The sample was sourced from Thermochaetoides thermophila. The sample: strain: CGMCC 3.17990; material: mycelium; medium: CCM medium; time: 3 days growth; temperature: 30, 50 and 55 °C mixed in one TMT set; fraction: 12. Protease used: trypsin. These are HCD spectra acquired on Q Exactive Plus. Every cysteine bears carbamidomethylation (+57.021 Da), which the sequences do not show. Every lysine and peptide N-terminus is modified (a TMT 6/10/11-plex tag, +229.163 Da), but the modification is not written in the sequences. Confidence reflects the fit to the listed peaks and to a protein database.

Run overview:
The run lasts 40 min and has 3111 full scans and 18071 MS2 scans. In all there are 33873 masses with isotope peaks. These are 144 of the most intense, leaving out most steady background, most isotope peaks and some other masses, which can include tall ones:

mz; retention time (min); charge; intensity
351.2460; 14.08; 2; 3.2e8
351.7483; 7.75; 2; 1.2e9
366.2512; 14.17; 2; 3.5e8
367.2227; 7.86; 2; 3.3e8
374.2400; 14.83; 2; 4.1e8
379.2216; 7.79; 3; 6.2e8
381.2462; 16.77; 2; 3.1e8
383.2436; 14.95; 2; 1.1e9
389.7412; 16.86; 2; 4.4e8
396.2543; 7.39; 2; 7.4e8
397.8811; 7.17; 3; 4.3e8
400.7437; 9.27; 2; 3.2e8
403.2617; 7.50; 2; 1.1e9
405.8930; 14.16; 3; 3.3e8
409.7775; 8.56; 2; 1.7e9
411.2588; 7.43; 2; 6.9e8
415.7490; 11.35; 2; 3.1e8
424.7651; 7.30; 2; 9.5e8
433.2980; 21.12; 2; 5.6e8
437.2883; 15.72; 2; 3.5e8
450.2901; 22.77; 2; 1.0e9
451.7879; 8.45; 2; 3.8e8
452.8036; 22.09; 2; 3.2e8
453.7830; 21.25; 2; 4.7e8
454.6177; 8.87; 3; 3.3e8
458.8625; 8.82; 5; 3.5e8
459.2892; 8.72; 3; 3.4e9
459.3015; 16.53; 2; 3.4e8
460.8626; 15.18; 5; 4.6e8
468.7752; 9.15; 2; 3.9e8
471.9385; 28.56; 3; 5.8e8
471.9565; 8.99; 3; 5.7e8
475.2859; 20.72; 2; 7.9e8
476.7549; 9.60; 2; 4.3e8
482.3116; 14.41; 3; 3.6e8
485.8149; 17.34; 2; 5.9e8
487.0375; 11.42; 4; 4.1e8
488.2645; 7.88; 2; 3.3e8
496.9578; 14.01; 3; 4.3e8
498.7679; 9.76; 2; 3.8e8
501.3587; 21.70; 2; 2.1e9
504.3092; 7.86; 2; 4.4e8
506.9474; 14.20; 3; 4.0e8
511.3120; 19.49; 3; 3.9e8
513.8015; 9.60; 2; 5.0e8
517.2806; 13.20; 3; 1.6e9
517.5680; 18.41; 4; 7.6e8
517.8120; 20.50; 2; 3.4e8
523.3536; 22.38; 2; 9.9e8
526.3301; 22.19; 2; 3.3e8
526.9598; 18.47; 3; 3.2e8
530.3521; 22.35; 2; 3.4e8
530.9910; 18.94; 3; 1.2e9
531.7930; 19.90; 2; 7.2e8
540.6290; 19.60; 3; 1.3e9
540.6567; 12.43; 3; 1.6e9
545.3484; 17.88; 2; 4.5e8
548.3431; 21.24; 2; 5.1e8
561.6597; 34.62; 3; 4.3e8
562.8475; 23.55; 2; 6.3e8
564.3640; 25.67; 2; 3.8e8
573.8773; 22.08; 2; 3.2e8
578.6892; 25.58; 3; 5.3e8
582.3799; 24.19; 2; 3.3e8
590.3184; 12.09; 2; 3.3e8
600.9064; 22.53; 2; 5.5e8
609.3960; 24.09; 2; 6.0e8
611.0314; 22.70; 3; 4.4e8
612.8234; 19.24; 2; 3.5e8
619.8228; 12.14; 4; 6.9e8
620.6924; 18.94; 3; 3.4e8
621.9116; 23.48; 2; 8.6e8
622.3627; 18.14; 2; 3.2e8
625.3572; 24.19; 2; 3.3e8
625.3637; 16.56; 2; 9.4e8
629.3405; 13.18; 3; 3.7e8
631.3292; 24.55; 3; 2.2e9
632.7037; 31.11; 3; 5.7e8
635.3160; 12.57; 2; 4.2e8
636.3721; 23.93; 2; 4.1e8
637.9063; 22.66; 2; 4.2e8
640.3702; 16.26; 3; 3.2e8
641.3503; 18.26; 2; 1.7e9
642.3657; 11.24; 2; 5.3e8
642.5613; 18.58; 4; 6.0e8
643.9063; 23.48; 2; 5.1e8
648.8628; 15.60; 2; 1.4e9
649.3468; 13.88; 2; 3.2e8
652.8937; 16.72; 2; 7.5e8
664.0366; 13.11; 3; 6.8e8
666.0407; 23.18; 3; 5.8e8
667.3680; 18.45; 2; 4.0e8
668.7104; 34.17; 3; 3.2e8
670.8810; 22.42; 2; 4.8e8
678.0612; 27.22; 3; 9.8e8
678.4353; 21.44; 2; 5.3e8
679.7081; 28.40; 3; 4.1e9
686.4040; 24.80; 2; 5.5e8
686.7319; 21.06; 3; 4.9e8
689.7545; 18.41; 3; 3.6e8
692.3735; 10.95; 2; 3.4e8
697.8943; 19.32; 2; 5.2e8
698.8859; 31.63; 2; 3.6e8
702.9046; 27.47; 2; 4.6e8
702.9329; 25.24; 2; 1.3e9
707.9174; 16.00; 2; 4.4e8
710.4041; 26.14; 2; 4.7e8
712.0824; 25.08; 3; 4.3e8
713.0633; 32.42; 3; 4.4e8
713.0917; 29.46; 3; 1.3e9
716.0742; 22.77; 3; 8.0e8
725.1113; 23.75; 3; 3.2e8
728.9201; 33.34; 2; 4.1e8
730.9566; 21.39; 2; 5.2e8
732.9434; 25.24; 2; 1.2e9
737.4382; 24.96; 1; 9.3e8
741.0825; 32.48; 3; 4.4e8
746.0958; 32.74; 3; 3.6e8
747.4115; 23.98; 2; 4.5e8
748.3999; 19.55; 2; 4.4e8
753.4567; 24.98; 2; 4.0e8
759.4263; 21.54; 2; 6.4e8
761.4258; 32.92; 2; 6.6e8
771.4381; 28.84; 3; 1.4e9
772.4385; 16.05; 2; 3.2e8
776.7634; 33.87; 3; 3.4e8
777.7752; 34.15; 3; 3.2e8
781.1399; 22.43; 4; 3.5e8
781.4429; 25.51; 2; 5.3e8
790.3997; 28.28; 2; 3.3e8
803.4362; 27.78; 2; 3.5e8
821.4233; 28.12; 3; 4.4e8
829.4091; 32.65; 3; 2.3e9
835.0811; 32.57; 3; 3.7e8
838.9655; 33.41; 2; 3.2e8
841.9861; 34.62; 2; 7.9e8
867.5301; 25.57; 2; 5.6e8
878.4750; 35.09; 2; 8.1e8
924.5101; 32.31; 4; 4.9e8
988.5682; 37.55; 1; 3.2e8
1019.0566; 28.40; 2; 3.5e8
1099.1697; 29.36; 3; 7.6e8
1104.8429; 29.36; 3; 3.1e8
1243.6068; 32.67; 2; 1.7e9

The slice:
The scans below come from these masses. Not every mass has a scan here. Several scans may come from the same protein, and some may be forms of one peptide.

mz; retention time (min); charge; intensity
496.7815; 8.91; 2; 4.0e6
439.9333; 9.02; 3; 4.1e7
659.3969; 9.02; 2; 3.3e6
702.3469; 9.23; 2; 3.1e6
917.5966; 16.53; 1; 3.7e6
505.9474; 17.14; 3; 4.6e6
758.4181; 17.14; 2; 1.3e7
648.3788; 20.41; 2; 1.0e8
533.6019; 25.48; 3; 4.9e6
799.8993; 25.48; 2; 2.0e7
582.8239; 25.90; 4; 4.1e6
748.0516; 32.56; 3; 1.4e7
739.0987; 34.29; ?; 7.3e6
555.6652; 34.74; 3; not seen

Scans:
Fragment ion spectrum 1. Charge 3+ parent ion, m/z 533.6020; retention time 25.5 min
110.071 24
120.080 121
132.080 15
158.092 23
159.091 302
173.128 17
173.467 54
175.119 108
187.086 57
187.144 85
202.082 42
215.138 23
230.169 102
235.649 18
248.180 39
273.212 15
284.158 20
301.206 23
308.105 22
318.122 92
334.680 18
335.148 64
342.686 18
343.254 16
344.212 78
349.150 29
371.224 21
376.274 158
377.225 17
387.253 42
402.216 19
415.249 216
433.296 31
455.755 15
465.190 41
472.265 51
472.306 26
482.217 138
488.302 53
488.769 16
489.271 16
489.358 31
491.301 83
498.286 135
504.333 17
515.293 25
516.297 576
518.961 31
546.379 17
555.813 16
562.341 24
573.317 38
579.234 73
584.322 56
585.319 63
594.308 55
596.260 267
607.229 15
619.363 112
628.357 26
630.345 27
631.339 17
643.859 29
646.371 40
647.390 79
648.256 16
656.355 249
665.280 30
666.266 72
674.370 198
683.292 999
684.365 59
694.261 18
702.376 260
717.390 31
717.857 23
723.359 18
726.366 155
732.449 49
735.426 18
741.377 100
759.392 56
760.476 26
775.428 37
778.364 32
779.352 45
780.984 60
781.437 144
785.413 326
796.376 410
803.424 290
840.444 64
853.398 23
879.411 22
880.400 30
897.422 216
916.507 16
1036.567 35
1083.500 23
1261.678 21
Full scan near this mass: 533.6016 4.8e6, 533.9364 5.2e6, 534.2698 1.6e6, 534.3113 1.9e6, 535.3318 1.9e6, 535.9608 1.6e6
ID: NATWTLSNFCR [99%]
From: Importin subunit alpha (CTHT_0052900, G0SDT2, Chaetomium thermophilum)
Annotated peaks: y1 +R 175.119 | y2 +C 335.148 | y3 +F 482.217 | y4 +N 596.260 | y5 +S 683.292 | y6 +L 796.376 | y7 +T 897.422 | y8 +W 1083.500 | b1 +N 344.212 | b2 +A 415.249 | b3 +T 516.297 | b4 +W 702.376 | b5 +T 803.424 | b6 +L 916.507 | y1-NH3 158.092 | y2-NH3 318.122 | y3-NH3 465.190 | y4-NH3 579.234 | y5-H2O 665.280 | y5-NH3 666.266 | y6-H2O 778.364 | y6-NH3 779.352 | y7-H2O 879.411 | y7-NH3 880.400 | b3-H2O 498.286 | b4-H2O 684.365 | b5-H2O 785.413 | a2 387.253 | a3 488.302 | a5 775.428 | internal-TL-CO 187.144 | internal-SN 202.082 | internal-TL 215.138 | internal-FC 308.105 | internal-SNF 349.150 | imm. F 120.080 | imm. W 159.091 | whole tag 230.169

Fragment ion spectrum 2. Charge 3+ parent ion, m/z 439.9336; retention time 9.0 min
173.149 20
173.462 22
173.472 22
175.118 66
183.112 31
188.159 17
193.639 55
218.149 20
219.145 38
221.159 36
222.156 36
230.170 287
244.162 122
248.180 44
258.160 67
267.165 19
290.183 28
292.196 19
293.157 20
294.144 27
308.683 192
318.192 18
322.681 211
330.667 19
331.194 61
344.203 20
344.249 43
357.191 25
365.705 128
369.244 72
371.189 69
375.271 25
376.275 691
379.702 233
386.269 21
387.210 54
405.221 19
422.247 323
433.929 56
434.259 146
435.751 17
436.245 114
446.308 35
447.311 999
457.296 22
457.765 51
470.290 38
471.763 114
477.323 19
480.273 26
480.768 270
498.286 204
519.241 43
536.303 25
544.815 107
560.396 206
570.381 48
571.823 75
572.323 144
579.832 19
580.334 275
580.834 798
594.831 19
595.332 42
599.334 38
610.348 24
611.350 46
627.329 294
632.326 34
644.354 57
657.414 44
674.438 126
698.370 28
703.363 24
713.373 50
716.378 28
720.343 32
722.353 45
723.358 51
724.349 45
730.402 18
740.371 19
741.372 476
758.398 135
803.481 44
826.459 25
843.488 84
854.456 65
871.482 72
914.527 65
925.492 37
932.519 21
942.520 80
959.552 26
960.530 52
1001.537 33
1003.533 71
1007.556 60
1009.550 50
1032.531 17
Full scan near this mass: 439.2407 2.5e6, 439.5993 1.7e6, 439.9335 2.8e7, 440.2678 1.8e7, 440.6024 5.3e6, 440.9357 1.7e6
ID: REENLAK [99%]
From: Importin subunit alpha (CTHT_0052900, G0SDT2, Chaetomium thermophilum)
Annotated peaks: y1 +K 376.275 | y2 +A 447.311 | y3 +L 560.396 | y4 +N 674.438 | y5 +E 803.481 | y6 +E 932.519 | b1 +R 386.269 | b1^2 193.639 | b2^2 +E 258.160 | b3 +E 644.354 | b3^2 322.681 | b4 +N 758.398 | b4^2 379.702 | b5 +L 871.482 | b5^2 436.245 | b6 +A 942.520 | b6^2 471.763 | y4-NH3 657.414 | b2-NH3 498.286 | b3-NH3 627.329 | b4-NH3 741.372 | b4-NH3^2 371.189 | b5-NH3 854.456 | b6-NH3 925.492 | a4 730.402 | a5 843.488 | a6 914.527 | p-H2O^3 433.929 | p-NH3^3 434.259 | whole tag 230.170

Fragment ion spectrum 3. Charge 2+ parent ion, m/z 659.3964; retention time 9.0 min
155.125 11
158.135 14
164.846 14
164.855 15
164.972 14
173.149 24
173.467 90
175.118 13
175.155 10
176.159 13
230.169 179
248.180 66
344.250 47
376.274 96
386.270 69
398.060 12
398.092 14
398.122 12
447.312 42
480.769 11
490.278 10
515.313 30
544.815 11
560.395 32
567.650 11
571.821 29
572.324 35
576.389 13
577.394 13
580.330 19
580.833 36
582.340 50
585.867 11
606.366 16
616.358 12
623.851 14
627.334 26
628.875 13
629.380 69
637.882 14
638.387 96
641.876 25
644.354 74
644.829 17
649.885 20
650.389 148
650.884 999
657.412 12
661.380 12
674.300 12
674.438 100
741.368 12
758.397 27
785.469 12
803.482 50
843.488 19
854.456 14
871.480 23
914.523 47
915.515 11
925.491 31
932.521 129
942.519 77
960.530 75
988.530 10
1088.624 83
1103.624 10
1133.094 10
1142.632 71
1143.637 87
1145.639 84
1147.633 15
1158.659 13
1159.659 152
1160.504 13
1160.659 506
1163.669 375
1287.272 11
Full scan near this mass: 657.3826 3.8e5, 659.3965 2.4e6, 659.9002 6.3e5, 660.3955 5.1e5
The same neutral mass as scan 2, in a different charge state and at about the same time. The peaks in common include scan 2's b5, b6, y1, y2, y3, y4, y5 and y6.
ID: REENLAK [99%]
From: Importin subunit alpha (CTHT_0052900, G0SDT2, Chaetomium thermophilum)
Annotated peaks: y1 +K 376.274 | y2 +A 447.312 | y3 +L 560.395 | y4 +N 674.438 | y5 +E 803.482 | y6 +E 932.521 | b1 +R 386.270 | b2 +E 515.313 | b3 +E 644.354 | b4 +N 758.397 | b5 +L 871.480 | b6 +A 942.519 | y4-NH3 657.412 | y5-H2O 785.469 | b3-NH3 627.334 | b4-NH3 741.368 | b5-NH3 854.456 | b6-NH3 925.491 | a3 616.358 | a5 843.488 | a6 914.523 | p-H2O^2 650.389 | p-NH3^2 650.884 | whole tag 230.169

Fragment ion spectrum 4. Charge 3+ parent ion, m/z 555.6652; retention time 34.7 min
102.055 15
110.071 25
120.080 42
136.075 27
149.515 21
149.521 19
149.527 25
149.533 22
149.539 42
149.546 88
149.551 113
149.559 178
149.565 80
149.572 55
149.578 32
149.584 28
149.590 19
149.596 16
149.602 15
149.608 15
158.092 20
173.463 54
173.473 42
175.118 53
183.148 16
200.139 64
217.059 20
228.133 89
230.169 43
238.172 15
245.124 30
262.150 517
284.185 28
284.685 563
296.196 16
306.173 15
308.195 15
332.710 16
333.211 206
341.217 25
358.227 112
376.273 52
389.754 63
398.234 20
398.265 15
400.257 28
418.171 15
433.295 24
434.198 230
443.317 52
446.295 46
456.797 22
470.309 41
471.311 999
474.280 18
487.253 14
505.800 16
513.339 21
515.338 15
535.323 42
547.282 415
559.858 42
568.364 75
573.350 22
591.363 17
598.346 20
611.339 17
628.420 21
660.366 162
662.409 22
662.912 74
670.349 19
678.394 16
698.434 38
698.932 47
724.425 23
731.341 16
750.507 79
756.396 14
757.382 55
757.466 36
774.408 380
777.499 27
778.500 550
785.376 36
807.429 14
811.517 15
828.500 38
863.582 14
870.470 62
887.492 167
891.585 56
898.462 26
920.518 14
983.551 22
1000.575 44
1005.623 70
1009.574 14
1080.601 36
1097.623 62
ID: GALPPLLNLLGDSR [99%]
From: Importin subunit alpha (CTHT_0052900, G0SDT2, Chaetomium thermophilum)
Annotated peaks: y1 +R 175.118 | y2 +S 262.150 | y4 +GD 434.198 | y5 +L 547.282 | y6 +L 660.366 | y7 +N 774.408 | y8 +L 887.492 | y9 +L 1000.575 | y10 +P 1097.623 | b2 +GA 358.227 | b3 +L 471.311 | b4 +P 568.364 | b6 +PL 778.500 | b7 +L 891.585 | b8 +N 1005.623 | y1-NH3 158.092 | y2-NH3 245.124 | y7-H2O 756.396 | y7-NH3 757.382 | y8-NH3 870.470 | y9-NH3 983.551 | y10-NH3 1080.601 | a3 443.317 | a6 750.507 | a7 863.582 | internal-LN-CO 200.139 | internal-LN 228.133 | internal-LPP 308.195 | internal-LLN 341.217 | internal-PPLLN 535.323 | whole tag 230.169

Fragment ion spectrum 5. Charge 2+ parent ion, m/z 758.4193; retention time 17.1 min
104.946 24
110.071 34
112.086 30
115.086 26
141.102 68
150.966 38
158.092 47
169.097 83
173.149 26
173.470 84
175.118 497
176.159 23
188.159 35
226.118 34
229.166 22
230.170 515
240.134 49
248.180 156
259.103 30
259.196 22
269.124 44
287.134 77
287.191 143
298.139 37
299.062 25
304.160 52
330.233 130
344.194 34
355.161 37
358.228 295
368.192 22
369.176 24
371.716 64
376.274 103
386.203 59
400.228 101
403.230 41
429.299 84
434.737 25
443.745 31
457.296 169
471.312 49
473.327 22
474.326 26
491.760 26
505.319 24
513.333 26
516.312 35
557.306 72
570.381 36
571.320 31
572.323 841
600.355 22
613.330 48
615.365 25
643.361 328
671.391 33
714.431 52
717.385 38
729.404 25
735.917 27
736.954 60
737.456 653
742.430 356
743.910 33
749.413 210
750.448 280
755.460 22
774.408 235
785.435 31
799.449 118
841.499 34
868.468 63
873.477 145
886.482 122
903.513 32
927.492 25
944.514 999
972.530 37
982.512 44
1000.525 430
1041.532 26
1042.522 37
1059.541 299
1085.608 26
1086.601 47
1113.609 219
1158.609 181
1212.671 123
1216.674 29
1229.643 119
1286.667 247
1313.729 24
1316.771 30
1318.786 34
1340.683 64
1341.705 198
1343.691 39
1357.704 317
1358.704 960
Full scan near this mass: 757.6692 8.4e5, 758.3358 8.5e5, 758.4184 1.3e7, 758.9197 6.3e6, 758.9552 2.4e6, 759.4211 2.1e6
ID: GAVDAVGSNIVER [99%]
From: High-temperature-induced dauer-formation protein (CTHT_0028520, G0S7R2, Chaetomium thermophilum)
Annotated peaks: y1 +R 175.118 | y2 +E 304.160 | y3 +V 403.230 | y4 +I 516.312 | y6 +SN 717.385 | y7 +G 774.408 | y8 +V 873.477 | y9 +A 944.514 | y10 +D 1059.541 | y11 +V 1158.609 | y12 +A 1229.643 | b1 +G 287.191 | b2 +A 358.228 | b3 +V 457.296 | b4 +D 572.323 | b5 +A 643.361 | b6 +V 742.430 | b7 +G 799.449 | b8 +S 886.482 | b9 +N 1000.525 | b10 +I 1113.609 | b11 +V 1212.671 | y1-NH3 158.092 | y2-NH3 287.134 | y3-NH3 386.203 | y5-NH3 613.330 | y9-NH3 927.492 | y10-H2O 1041.532 | y10-NH3 1042.522 | b8-H2O 868.468 | b9-H2O 982.512 | a1 259.196 | a2 330.233 | a3 429.299 | a5 615.365 | a6 714.431 | a9 972.530 | a10 1085.608 | p-H2O^2 749.413 | internal-GSN 259.103 | imm. R-NH3 112.086 | whole tag 230.170

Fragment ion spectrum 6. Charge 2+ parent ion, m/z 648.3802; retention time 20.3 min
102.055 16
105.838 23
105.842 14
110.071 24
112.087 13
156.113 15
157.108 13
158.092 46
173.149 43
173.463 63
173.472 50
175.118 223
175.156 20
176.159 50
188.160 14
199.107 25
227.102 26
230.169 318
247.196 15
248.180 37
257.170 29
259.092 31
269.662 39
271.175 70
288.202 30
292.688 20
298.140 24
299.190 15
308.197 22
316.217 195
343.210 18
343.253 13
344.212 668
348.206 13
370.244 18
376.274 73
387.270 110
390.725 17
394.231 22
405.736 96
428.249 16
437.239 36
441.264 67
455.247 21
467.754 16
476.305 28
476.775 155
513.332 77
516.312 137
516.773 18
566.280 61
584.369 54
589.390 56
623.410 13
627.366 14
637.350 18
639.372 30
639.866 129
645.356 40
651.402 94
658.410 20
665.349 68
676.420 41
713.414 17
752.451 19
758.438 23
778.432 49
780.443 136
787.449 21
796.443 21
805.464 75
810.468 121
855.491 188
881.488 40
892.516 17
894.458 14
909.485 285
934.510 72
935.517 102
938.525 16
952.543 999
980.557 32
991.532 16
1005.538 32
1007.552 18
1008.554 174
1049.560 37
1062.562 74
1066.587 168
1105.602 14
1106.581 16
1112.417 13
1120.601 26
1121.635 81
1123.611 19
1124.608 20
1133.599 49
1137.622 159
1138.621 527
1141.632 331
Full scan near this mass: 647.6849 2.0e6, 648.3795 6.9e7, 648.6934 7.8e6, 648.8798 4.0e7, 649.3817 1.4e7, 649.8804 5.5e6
ID: NPPIEEVIR [99%]
From: Importin subunit alpha (CTHT_0052900, G0SDT2, Chaetomium thermophilum)
Annotated peaks: y1 +R 175.118 | y2 +I 288.202 | y3 +V 387.270 | y4 +E 516.312 | y5 +E 645.356 | y6 +I 758.438 | y7 +P 855.491 | y7^2 428.249 | y8 +P 952.543 | y8^2 476.775 | b1 +N 344.212 | b2 +P 441.264 | b4 +PI 651.402 | b5 +E 780.443 | b6 +E 909.485 | b7 +V 1008.554 | b8 +I 1121.635 | y1-H2O 157.108 | y1-NH3 158.092 | y2-NH3 271.175 | y3-NH3 370.244 | y8-NH3 935.517 | b7-NH3 991.532 | a1 316.217 | a4 623.410 | a5 752.451 | a6 881.488 | a7 980.557 | p-H2O^2 639.372 | p-NH3^2 639.866 | internal-EE 259.092 | internal-PPI 308.197 | internal-PPIE 437.239 | internal-PPIEE 566.280 | internal-PPIEEV 665.349 | imm. E 102.055 | imm. R-NH3 112.087 | whole tag 230.169
Looks chimeric with: FVLSEEAGAPEAHK, 3+, precursor 648.36. Ions: y1 376.274 | b2 476.305 | y2 513.332 | y3 584.369 | b3 589.390 | b4 676.420 | y4 713.414 | b5 805.464 | y5 810.468 | b6 934.510 | y7 938.525 | b7 1005.538 | b8 1062.562 | b9 1133.599

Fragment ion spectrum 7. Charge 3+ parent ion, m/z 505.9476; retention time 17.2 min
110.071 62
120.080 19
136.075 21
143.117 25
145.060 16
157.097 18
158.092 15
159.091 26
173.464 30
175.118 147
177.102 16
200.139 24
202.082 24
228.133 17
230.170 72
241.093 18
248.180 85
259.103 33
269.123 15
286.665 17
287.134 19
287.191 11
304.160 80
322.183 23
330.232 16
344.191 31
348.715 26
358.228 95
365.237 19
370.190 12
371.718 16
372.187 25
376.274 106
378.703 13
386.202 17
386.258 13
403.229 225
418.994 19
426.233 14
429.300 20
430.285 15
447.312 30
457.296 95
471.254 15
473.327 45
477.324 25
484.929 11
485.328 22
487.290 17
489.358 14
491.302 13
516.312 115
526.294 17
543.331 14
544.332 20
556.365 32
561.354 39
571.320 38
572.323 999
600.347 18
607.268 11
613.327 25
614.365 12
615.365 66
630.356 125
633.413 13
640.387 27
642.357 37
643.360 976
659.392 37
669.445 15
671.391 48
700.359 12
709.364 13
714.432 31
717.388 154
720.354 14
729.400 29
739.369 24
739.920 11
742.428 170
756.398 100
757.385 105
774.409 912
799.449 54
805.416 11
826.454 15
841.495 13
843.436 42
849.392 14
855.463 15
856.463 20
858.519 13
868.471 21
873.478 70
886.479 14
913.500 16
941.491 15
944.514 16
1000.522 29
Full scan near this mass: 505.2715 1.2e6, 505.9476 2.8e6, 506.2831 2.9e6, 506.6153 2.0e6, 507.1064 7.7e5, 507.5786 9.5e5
Same neutral mass as scan 5, at another charge and at about the same time. Shared peaks include scan 5's y1, y2, y3, y4, y6, y7, y8 and y9.
ID: GAVDAVGSNIVER [99%]
From: High-temperature-induced dauer-formation protein (CTHT_0028520, G0S7R2, Chaetomium thermophilum)
Annotated peaks: y1 +R 175.118 | y2 +E 304.160 | y3 +V 403.229 | y4 +I 516.312 | y5 +N 630.356 | y6 +S 717.388 | y7 +G 774.409 | y8 +V 873.478 | y9 +A 944.514 | b1 +G 287.191 | b2 +A 358.228 | b3 +V 457.296 | b4 +D 572.323 | b5 +A 643.360 | b6 +V 742.428 | b7 +G 799.449 | b8 +S 886.479 | b9 +N 1000.522 | y1-NH3 158.092 | y2-NH3 287.134 | y3-NH3 386.202 | y5-NH3 613.327 | y6-NH3 700.359 | y7-H2O 756.398 | y7-NH3 757.385 | y7-H2O^2 378.703 | y8-H2O 855.463 | b8-H2O 868.471 | a2 330.232 | a3 429.300 | a4 544.332 | a5 615.365 | a6 714.432 | internal-GS 145.060 | internal-VG 157.097 | internal-NI-CO 200.139 | internal-SN 202.082 | internal-NI 228.133 | internal-GSN-H2O 241.093 | internal-GSN 259.103 | internal-GSNI 372.187 | whole tag 230.170

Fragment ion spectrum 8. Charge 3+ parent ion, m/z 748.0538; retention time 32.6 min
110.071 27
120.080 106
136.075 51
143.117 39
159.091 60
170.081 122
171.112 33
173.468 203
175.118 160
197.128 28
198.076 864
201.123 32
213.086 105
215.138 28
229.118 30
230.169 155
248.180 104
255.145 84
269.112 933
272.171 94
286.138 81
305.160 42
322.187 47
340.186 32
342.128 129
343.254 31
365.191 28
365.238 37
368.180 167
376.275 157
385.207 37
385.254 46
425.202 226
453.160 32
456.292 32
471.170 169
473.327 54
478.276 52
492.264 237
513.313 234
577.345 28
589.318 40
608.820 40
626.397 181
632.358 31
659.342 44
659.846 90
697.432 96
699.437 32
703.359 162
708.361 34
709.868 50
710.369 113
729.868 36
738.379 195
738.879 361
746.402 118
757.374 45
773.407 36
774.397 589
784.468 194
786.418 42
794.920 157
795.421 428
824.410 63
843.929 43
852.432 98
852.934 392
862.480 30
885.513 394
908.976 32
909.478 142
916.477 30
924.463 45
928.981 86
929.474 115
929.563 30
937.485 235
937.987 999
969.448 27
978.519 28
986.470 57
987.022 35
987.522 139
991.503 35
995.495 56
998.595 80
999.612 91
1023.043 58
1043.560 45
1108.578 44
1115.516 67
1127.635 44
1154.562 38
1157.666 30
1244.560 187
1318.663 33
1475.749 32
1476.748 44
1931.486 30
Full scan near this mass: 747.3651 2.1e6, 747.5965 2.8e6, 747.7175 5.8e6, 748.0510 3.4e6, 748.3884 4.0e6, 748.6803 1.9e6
ID: FDPNAPDEEITSAIGALPR [99%]
From: NAD(P)-binding domain-containing protein (CTHT_0018810, G0S2X2, Chaetomium thermophilum)
Annotated peaks: y1 +R 175.118 | y2 +P 272.171 | y3 +L 385.254 | y4 +A 456.292 | y5 +G 513.313 | y6 +I 626.397 | y7 +A 697.432 | y8 +S 784.468 | y9 +T 885.513 | y10 +I 998.595 | y11 +E 1127.635 | b2 +FD 492.264 | b3 +P 589.318 | b4 +N 703.359 | b5 +A 774.397 | b7 +PD 986.470 | b8 +E 1115.516 | b9 +E 1244.560 | y2-NH3 255.145 | y18-H2O^2 924.463 | b5-NH3 757.374 | b7-NH3 969.448 | a5 746.402 | internal-PDE 342.128 | internal-PDEE 471.170 | imm. F 120.080 | whole tag 230.169

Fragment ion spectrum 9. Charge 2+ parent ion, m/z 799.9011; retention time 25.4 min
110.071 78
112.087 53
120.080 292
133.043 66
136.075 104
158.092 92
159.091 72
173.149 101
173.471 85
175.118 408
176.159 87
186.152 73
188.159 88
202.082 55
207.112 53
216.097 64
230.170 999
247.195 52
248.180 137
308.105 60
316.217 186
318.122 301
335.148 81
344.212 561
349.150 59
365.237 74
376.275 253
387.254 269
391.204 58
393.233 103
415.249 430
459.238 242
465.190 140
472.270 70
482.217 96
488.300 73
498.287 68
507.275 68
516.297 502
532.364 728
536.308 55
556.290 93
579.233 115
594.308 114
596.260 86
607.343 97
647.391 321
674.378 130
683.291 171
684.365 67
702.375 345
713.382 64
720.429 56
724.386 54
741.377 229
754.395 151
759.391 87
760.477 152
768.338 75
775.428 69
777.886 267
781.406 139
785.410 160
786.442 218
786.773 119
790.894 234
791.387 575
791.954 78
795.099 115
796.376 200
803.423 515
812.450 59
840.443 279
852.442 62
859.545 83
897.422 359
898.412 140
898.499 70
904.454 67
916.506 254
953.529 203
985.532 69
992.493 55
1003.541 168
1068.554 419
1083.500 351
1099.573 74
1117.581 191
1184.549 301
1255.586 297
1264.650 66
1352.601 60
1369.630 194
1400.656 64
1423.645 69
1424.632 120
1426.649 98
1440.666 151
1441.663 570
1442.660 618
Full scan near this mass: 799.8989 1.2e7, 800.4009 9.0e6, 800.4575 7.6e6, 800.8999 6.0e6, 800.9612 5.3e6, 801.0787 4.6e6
Same neutral mass as scan 1, in a different charge state and at about the same time. Recurring here: scan 1's y1, y2, y3, y4, y5, y6, y7 and y8.
ID: NATWTLSNFCR [99%]
From: Importin subunit alpha (CTHT_0052900, G0SDT2, Chaetomium thermophilum)
Annotated peaks: y1 +R 175.118 | y2 +C 335.148 | y3 +F 482.217 | y4 +N 596.260 | y5 +S 683.291 | y6 +L 796.376 | y7 +T 897.422 | y8 +W 1083.500 | y9 +T 1184.549 | y10 +A 1255.586 | b1 +N 344.212 | b2 +A 415.249 | b3 +T 516.297 | b4 +W 702.375 | b5 +T 803.423 | b6 +L 916.506 | b7 +S 1003.541 | b8 +N 1117.581 | b9 +F 1264.650 | y1-NH3 158.092 | y2-NH3 318.122 | y3-NH3 465.190 | y4-NH3 579.233 | b3-H2O 498.287 | b4-H2O 684.365 | b5-H2O 785.410 | b6-H2O 898.499 | b7-H2O 985.532 | b8-H2O 1099.573 | a1 316.217 | a2 387.254 | a3 488.300 | a4 674.378 | a5 775.428 | p-H2O^2 790.894 | p-NH3^2 791.387 | internal-SN 202.082 | internal-FC 308.105 | internal-SNF 349.150 | imm. R-NH3 112.087 | imm. F 120.080 | imm. C(cam) 133.043 | imm. W 159.091 | whole tag 230.170

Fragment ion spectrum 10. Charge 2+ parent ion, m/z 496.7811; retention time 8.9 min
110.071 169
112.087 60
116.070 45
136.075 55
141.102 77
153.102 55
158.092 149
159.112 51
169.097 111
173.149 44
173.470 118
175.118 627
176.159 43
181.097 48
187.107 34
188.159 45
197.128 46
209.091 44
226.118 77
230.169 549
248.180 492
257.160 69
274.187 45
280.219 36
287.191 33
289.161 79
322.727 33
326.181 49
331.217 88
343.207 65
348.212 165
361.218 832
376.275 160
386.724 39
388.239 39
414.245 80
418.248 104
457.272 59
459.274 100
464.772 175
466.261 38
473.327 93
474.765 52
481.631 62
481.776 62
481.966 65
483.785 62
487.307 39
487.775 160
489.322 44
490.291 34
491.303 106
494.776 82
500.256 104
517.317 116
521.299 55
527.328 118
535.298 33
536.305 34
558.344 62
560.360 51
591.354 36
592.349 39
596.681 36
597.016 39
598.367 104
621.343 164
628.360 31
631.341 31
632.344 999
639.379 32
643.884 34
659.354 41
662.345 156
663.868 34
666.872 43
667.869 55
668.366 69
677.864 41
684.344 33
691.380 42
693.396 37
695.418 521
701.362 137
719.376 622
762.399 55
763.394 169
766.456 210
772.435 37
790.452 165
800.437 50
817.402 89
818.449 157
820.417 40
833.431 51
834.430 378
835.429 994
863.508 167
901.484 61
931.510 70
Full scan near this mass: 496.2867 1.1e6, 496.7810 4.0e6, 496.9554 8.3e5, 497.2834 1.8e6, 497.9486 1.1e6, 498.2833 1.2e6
ID: TSVDSVR [99%]
From: High-temperature-induced dauer-formation protein (CTHT_0028520, G0S7R2, Chaetomium thermophilum)
Annotated peaks: y1 +R 175.118 | y2 +V 274.187 | y3 +S 361.218 | y6 +SVD 662.345 | b1 +T 331.217 | b2 +S 418.248 | b3 +V 517.317 | b4 +D 632.344 | b5 +S 719.376 | b6 +V 818.449 | y1-NH3 158.092 | y2-NH3 257.160 | y3-H2O 343.207 | b5-H2O 701.362 | b6-H2O 800.437 | a3 489.322 | a5 691.380 | a6 790.452 | p-H2O^2 487.775 | imm. R-NH3 112.087 | whole tag 230.169

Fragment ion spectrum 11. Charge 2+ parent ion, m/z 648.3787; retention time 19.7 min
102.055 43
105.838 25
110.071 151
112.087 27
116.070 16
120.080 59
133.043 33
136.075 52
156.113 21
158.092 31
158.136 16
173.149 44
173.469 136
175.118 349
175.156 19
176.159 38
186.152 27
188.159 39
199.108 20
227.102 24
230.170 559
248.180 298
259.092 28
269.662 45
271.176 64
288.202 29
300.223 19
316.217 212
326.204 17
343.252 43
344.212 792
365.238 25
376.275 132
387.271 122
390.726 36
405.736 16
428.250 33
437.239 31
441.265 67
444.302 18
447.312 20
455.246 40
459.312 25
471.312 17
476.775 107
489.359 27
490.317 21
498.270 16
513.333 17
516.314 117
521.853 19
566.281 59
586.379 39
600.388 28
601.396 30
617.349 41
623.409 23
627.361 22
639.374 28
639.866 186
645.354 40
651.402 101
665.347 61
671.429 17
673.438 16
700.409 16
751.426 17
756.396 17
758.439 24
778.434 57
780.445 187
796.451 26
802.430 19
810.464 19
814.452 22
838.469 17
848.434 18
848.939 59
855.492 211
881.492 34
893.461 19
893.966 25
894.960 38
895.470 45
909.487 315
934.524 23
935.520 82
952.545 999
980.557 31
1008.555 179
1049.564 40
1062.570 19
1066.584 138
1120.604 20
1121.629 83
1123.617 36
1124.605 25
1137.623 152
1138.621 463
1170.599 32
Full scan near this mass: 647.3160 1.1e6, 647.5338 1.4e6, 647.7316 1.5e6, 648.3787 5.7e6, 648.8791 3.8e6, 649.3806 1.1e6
The same precursor as scan 6. Recurring here: scan 6's y3, y4, y5, y6, y7, y7^2, y8 and y8^2.
ID: NPPIEEVIR [99%]
From: Importin subunit alpha (CTHT_0052900, G0SDT2, Chaetomium thermophilum)
Annotated peaks: y1 +R 175.118 | y2 +I 288.202 | y3 +V 387.271 | y4 +E 516.314 | y5 +E 645.354 | y6 +I 758.439 | y7 +P 855.492 | y7^2 428.250 | y8 +P 952.545 | y8^2 476.775 | b1 +N 344.212 | b2 +P 441.265 | b4 +PI 651.402 | b5 +E 780.445 | b6 +E 909.487 | b7 +V 1008.555 | b8 +I 1121.629 | y1-NH3 158.092 | y2-NH3 271.176 | y7-NH3 838.469 | y8-NH3 935.520 | a1 316.217 | a4 623.409 | a6 881.492 | a7 980.557 | p-H2O^2 639.374 | p-NH3^2 639.866 | internal-EE 259.092 | internal-PPIE 437.239 | internal-PPIEE 566.281 | internal-PPIEEV 665.347 | imm. E 102.055 | imm. R-NH3 112.087 | whole tag 230.170

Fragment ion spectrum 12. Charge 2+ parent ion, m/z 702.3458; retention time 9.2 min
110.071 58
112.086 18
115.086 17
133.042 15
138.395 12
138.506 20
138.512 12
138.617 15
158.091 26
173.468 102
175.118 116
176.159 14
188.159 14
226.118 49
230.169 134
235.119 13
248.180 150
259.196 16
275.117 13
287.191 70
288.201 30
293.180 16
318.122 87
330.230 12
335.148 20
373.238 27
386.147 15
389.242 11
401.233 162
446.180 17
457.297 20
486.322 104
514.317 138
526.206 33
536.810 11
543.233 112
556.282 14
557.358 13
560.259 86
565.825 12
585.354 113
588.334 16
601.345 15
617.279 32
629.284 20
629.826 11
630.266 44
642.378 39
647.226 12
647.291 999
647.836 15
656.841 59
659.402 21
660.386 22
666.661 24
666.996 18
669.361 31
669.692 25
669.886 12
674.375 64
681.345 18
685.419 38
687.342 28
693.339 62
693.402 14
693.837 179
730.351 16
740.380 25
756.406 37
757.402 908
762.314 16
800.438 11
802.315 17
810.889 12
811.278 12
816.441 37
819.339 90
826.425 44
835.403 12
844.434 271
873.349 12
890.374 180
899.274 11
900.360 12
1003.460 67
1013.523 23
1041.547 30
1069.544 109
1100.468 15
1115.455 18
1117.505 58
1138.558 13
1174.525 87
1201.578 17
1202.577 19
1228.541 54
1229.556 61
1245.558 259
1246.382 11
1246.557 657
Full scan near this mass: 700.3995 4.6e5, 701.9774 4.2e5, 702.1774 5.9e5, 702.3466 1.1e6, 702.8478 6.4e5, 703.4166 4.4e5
ID: GNIAGDSPQCR [99%]
From: Importin subunit alpha (CTHT_0052900, G0SDT2, Chaetomium thermophilum)
Annotated peaks: y1 +R 175.118 | y2 +C 335.148 | y4 +PQ 560.259 | y5 +S 647.291 | y6 +D 762.314 | y7 +G 819.339 | y8 +A 890.374 | y9 +I 1003.460 | y10 +N 1117.505 | b1 +G 287.191 | b2 +N 401.233 | b3 +I 514.317 | b4 +A 585.354 | b5 +G 642.378 | b6 +D 757.402 | b7 +S 844.434 | b9 +PQ 1069.544 | y1-NH3 158.091 | y2-NH3 318.122 | y3-NH3 446.180 | y4-NH3 543.233 | y5-H2O 629.284 | y5-NH3 630.266 | y7-NH3 802.315 | y8-NH3 873.349 | y10-NH3 1100.468 | b6-NH3 740.380 | b7-H2O 826.425 | a1 259.196 | a2 373.238 | a3 486.322 | a4 557.358 | a7 816.441 | a9 1041.547 | p-H2O^2 693.339 | p-NH3^2 693.837 | internal-PQ 226.118 | internal-PQC 386.147 | imm. R-NH3 112.086 | imm. C(cam) 133.042 | whole tag 230.169

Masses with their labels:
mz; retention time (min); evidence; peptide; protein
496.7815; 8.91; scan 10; TSVDSVR; High-temperature-induced dauer-formation protein (G0S7R2)
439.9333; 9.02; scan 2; REENLAK; Importin subunit alpha (G0SDT2)
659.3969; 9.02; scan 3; REENLAK; Importin subunit alpha (G0SDT2)
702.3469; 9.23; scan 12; GNIAGDSPQCR; Importin subunit alpha (G0SDT2)
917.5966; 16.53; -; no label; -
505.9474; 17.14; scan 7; GAVDAVGSNIVER; High-temperature-induced dauer-formation protein (G0S7R2)
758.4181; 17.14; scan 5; GAVDAVGSNIVER; High-temperature-induced dauer-formation protein (G0S7R2)
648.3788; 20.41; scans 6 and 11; NPPIEEVIR; Importin subunit alpha (G0SDT2)
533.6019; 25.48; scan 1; NATWTLSNFCR; Importin subunit alpha (G0SDT2)
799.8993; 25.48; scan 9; NATWTLSNFCR; Importin subunit alpha (G0SDT2)
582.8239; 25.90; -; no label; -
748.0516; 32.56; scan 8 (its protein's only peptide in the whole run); FDPNAPDEEITSAIGALPR; NAD(P)-binding domain-containing protein (G0S2X2) (rests on one peptide)
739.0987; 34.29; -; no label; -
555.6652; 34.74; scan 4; GALPPLLNLLGDSR; Importin subunit alpha (G0SDT2)

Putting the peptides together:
- Scans 1, 2, 3, 4, 6, 9, 11 and 12: 5 peptides of Importin subunit alpha (CTHT_0052900, G0SDT2, Chaetomium thermophilum). These scans cover residues 41-47, 114-122, 191-201, 208-221 and 228-238 of its 545 residues.
- Scans 5, 7 and 10: 2 peptides of High-temperature-induced dauer-formation protein (CTHT_0028520, G0S7R2, Chaetomium thermophilum). These scans cover residues 604-610 and 878-890 of its 947 residues.